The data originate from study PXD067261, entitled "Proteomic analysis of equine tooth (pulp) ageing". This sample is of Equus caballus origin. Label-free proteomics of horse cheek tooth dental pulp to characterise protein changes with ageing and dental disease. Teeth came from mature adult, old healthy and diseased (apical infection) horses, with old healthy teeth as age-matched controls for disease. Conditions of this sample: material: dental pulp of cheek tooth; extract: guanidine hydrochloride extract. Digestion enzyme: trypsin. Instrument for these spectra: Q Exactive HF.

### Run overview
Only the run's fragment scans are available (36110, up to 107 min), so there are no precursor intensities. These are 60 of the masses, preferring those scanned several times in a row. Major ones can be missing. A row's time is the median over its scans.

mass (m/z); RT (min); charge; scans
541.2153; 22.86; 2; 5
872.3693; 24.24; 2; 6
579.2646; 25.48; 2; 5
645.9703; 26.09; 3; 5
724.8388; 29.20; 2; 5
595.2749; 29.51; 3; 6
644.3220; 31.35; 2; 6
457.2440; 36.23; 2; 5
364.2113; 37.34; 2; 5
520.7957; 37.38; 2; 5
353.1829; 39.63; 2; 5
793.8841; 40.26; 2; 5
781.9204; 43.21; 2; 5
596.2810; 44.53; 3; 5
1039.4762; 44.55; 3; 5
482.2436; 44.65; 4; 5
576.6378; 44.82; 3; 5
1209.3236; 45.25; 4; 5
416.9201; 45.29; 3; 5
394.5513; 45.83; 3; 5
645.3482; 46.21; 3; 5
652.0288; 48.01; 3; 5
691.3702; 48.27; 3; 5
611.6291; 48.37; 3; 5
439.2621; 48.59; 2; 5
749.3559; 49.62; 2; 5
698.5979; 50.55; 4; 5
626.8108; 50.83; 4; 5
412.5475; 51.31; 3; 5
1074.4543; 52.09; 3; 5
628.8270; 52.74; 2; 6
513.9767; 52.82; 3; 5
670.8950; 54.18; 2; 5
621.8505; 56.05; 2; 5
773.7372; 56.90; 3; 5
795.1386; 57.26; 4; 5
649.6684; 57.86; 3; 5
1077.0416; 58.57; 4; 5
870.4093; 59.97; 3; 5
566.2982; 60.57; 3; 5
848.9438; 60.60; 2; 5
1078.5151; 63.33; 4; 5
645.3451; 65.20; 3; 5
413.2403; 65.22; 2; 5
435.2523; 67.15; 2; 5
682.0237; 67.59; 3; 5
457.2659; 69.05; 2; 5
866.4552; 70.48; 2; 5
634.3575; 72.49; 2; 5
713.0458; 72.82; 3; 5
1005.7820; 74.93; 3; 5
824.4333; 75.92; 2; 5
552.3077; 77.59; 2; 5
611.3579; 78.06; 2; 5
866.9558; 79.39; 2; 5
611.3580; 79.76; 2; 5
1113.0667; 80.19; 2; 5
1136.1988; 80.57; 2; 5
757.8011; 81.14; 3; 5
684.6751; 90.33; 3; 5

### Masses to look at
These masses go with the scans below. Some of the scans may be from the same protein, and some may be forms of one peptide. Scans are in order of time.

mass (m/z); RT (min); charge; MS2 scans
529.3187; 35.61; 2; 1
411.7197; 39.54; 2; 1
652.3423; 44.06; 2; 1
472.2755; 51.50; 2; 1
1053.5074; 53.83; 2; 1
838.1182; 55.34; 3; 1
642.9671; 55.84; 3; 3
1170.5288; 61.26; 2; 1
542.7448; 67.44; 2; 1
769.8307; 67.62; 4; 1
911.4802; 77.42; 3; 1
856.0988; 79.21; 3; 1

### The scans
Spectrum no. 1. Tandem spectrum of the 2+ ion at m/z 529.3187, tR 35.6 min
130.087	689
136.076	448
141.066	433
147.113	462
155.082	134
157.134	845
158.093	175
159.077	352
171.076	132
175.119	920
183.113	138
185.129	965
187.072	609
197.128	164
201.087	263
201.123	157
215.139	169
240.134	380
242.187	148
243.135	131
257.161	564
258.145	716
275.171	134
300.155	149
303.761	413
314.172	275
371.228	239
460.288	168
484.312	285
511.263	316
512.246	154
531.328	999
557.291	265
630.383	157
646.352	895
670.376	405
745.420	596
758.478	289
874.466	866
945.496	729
Proposed peptide: GELKELIQK
Estimated probability: 99%
From: Protein S100-A6 (S100A6, O77691)
Explained peaks: y1 147.113, y2 275.171, y5 630.383, y6 758.478, b2 187.072, b3 300.155, b5 557.291, b6 670.376, y1-NH3 130.087, y2-H2O 257.161, y2-NH3 258.145, y3-NH3 371.228, y4-NH3 484.312, a2 159.077

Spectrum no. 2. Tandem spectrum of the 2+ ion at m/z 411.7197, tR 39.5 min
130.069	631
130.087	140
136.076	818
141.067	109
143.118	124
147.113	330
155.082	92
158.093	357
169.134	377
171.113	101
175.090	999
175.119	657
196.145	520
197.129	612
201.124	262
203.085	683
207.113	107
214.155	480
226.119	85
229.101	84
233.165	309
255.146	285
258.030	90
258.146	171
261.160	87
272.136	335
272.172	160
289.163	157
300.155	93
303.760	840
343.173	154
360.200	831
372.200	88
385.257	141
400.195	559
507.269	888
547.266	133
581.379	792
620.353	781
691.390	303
Proposed peptide: MALFAGGR
Estimated probability: 99%
From: Transmembrane p24 trafficking protein 4 (TMED4, F6YWV8)
Explained peaks: y1 175.119, y3 289.163, y4 360.200, y5 507.269, y6 620.353, y7 691.390, b2 203.085, y1-NH3 158.093, y3-NH3 272.136, y4-NH3 343.173, a2 175.090, int(LF-CO) 233.165, int(LF) 261.160

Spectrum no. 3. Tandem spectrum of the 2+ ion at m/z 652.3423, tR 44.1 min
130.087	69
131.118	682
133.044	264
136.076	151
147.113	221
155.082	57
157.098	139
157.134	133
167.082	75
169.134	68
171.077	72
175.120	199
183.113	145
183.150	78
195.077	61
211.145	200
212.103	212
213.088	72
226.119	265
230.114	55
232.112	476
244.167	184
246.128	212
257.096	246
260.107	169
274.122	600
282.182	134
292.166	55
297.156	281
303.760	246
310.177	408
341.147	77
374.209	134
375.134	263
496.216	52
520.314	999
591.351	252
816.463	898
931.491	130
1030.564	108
Proposed peptide: IC[+57.0215]VDPQAPLYK
Estimated probability: 99%
From: Multifunctional fusion protein (LOC100630489, F6RMK1)
Explained peaks: y1 147.113, y2 310.177, y4 520.314, y5 591.351, y7 816.463, y8 931.491, y9 1030.564, b2 274.122, y1-NH3 130.087, y2-H2O 292.166, a2 246.128, int(PL-CO) 183.150, int(PL) 211.145, int(DP) 213.088, int(PQ) 226.119, int(C[+57.0215]V-CO) 232.112, int(C[+57.0215]V) 260.107, int(APL) 282.182, int(PQA) 297.156, int(DPQ) 341.147, int(PLY) 374.209, int(C[+57.0215]VD) 375.134, imm. C(cam) 133.044, imm. Y 136.076

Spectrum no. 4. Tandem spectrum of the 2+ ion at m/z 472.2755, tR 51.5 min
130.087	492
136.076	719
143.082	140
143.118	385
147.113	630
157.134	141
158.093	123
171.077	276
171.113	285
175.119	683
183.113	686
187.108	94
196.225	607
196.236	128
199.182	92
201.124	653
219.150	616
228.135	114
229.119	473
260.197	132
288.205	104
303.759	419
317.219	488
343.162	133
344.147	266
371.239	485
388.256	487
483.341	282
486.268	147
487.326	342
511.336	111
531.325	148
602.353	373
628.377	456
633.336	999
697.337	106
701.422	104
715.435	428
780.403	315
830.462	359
Proposed peptide: LDLDVAGLK
Estimated probability: 90%
From: Amine oxidase (AOC2, A0A9L0TLM3)
Explained peaks: y1 147.113, y2 260.197, y3 317.219, y4 388.256, y5 487.326, y6 602.353, y7 715.435, y8 830.462, b2 229.119, y1-NH3 130.087, a2 201.124, int(VAG) 228.135, int(DVAG) 343.162, int(DLD) 344.147

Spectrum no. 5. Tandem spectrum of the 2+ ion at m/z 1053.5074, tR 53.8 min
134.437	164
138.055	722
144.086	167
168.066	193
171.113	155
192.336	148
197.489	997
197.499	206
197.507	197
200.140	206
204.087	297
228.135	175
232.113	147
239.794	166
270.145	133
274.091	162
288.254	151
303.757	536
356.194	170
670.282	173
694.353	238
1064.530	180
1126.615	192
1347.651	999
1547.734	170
Proposed peptide: NLQMAEAPADLEQPTSSFR at M+1
Estimated probability: 90%
From: Laminin subunit alpha-2 (LAMA2, A0A9L0S8T8)
Explained peaks: y6 694.353, y9 1064.530, y12 1347.651, y14 1547.734, b2 228.135, b3 356.194, b6-NH3 670.282, a2 200.140

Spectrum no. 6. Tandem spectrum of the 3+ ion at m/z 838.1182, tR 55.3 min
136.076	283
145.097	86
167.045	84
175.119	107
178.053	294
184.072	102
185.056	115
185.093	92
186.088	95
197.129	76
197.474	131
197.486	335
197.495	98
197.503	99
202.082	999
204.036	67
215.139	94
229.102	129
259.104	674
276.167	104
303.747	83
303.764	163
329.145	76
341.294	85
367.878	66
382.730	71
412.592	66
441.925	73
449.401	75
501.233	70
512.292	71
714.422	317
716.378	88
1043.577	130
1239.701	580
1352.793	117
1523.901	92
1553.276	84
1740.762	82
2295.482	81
Proposed peptide: NSGMPSGSTAVAVLPVTLDTPVNRK at M+1
Estimated probability: 90%
From: Dihydropteridine reductase (QDPR, A0A9L0RIL5)
Explained peaks: y6 714.422, y9 1043.577, y11 1239.701, y12 1352.793, b2 202.082, b3 259.104, b2-H2O 184.072, b2-NH3 185.056, int(PS) 185.093, int(PV) 197.129, int(TL) 215.139, int(MP) 229.102, int(PSGS) 329.145, int(PSGSTA) 501.233

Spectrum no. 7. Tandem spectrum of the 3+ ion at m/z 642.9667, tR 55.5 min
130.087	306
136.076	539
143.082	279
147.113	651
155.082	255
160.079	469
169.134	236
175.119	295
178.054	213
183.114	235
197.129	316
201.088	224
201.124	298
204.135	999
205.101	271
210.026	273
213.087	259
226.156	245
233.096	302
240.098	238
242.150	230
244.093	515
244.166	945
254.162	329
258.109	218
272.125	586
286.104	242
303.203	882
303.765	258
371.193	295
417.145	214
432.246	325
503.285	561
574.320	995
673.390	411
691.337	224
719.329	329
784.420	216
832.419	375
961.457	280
Proposed peptide: MTDSFTEQADQVAAEVGK
Estimated probability: 90%
From: Dihydropteridine reductase (QDPR, A0A9L0RIL5)
Explained peaks: y1 147.113, y2 204.135, y3 303.203, y4 432.246, y5 503.285, y6 574.320, y7 673.390, b2 233.096, y1-NH3 130.087, y8-NH3 784.420, b4-H2O 417.145, a2 205.101, int(AA) 143.082, int(AE) 201.088, int(EQ-H2O) 240.098, int(VAA) 242.150, int(DQ) 244.093, int(EQ) 258.109, int(AAE) 272.125, int(VAAE) 371.193

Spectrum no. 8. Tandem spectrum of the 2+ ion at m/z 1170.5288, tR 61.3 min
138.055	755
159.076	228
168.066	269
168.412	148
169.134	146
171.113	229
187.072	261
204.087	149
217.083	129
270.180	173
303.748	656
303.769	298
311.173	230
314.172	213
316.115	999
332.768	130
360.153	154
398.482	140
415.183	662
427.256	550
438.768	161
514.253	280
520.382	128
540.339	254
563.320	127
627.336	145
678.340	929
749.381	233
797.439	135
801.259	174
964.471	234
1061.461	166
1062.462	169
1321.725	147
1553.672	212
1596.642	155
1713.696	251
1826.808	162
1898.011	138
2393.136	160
Proposed peptide: DAEVVLC[+57.0215]GGTENMSQAPFC[+57.0215]VR
Estimated probability: 90%
From: Mitochondrial 3-ketoacyl-CoA thiolase-like protein (ACAA2, K9K2H8)
Explained peaks: y5 678.340, y6 749.381, y8 964.471, y14 1553.672, y16 1826.808, b2 187.072, b3 316.115, b4 415.183, b5 514.253, b6 627.336, a2 159.076

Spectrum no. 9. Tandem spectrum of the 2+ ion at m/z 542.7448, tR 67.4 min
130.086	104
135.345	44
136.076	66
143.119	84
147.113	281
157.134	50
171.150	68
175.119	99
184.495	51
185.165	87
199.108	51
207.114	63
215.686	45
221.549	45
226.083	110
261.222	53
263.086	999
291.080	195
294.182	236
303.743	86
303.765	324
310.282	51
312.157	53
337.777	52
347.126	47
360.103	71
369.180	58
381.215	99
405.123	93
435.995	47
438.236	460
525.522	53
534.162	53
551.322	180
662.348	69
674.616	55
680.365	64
Proposed peptide: C[+39.9949]FNEIGSFK
Estimated probability: 75%
From: Fibrillin-2 (FBN2, F6ZXJ2), if the peptide is right
Explained peaks: y1 147.113, y2 294.182, y3 381.215, y4 438.236, y5 551.322, y6 680.365, b2 291.080, b3 405.123, b4 534.162, y1-NH3 130.086, y6-H2O 662.348, a2 263.086

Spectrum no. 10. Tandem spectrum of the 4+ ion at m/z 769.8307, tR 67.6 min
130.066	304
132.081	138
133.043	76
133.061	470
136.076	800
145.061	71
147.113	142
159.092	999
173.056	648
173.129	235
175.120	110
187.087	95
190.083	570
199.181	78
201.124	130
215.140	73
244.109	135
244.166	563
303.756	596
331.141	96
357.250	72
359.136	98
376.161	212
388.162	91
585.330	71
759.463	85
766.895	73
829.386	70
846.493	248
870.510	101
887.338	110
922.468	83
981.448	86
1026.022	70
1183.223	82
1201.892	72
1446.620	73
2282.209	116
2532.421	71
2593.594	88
Proposed peptide: unassigned

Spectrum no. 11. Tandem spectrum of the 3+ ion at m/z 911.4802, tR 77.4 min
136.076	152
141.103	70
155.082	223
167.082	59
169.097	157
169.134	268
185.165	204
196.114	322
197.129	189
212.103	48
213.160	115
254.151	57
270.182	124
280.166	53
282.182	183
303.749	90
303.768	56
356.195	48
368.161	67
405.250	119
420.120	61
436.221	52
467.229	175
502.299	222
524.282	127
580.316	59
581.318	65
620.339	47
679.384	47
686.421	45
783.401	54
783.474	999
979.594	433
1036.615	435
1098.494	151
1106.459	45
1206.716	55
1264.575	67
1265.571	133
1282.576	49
Proposed peptide: IVGYFVSGC[+57.0215]DPSLMGIGPVPAINGALK
Estimated probability: 90%
From: Mitochondrial 3-ketoacyl-CoA thiolase-like protein (ACAA2, K9K2H8)
Explained peaks: y5 502.299, y7 686.421, y8 783.474, y10 979.594, y11 1036.615, y13 1206.716, b2 213.160, b3 270.182, b5 580.316, b6 679.384, b10 1098.494, b12 1282.576, b12-H2O 1264.575, a2 185.165, int(PA-CO) 141.103, int(GP) 155.082, int(PA) 169.097, int(PV-CO) 169.134, int(PV) 197.129, int(GPV) 254.151, int(PAI) 282.182, int(AING) 356.195, int(GYF) 368.161, int(SGC[+57.0215]D) 420.120, int(VGYF) 467.229, int(PAINGA) 524.282, imm. Y 136.076

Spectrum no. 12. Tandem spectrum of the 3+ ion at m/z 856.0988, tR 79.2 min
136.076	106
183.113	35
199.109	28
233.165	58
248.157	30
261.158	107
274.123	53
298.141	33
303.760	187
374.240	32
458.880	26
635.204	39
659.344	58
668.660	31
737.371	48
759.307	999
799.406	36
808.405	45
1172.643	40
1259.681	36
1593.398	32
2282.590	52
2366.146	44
Proposed peptide: LFAQLAGDDM[+15.9949]EVSPTELMNILNK at M+1
Estimated probability: 60%
From: Calpain small subunit 1 (CAPNS1, A0A3Q2KXP3), if the peptide is right
Explained peaks: y3 374.240, y10 1172.643, y11 1259.681, b2 261.158, b8-NH3 799.406, a2 233.165

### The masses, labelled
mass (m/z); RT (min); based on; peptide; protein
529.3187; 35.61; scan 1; GELKELIQK; S100A6
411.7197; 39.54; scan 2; MALFAGGR; TMED4
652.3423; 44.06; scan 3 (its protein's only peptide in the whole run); IC[+57.0215]VDPQAPLYK; Multifunctional fusion protein (F6RMK1) (rests on one peptide)
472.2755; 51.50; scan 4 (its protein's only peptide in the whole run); LDLDVAGLK; AOC2 (rests on one peptide)
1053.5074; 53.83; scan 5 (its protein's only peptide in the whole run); NLQMAEAPADLEQPTSSFR at M+1; LAMA2 (rests on one peptide)
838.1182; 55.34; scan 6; NSGMPSGSTAVAVLPVTLDTPVNRK at M+1; QDPR
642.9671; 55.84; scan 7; MTDSFTEQADQVAAEVGK; QDPR
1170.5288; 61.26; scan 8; DAEVVLC[+57.0215]GGTENMSQAPFC[+57.0215]VR; ACAA2
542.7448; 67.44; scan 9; C[+39.9949]FNEIGSFK (uncertain); FBN2, if the peptide is right
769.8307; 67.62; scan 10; unassigned; -
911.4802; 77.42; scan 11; IVGYFVSGC[+57.0215]DPSLMGIGPVPAINGALK; ACAA2
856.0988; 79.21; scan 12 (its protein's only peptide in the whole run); LFAQLAGDDM[+15.9949]EVSPTELMNILNK at M+1 (uncertain); CAPNS1, if the peptide is right (rests on one peptide)

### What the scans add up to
- Scans 6 and 7: 2 peptides of Dihydropteridine reductase (QDPR, A0A9L0RIL5). These scans cover residues 54-71 and 149-173 of its 225 residues.
- Scans 8 and 11: 2 peptides of Mitochondrial 3-ketoacyl-CoA thiolase-like protein (ACAA2, K9K2H8). These scans cover residues 110-130 and 279-305 of its 397 residues.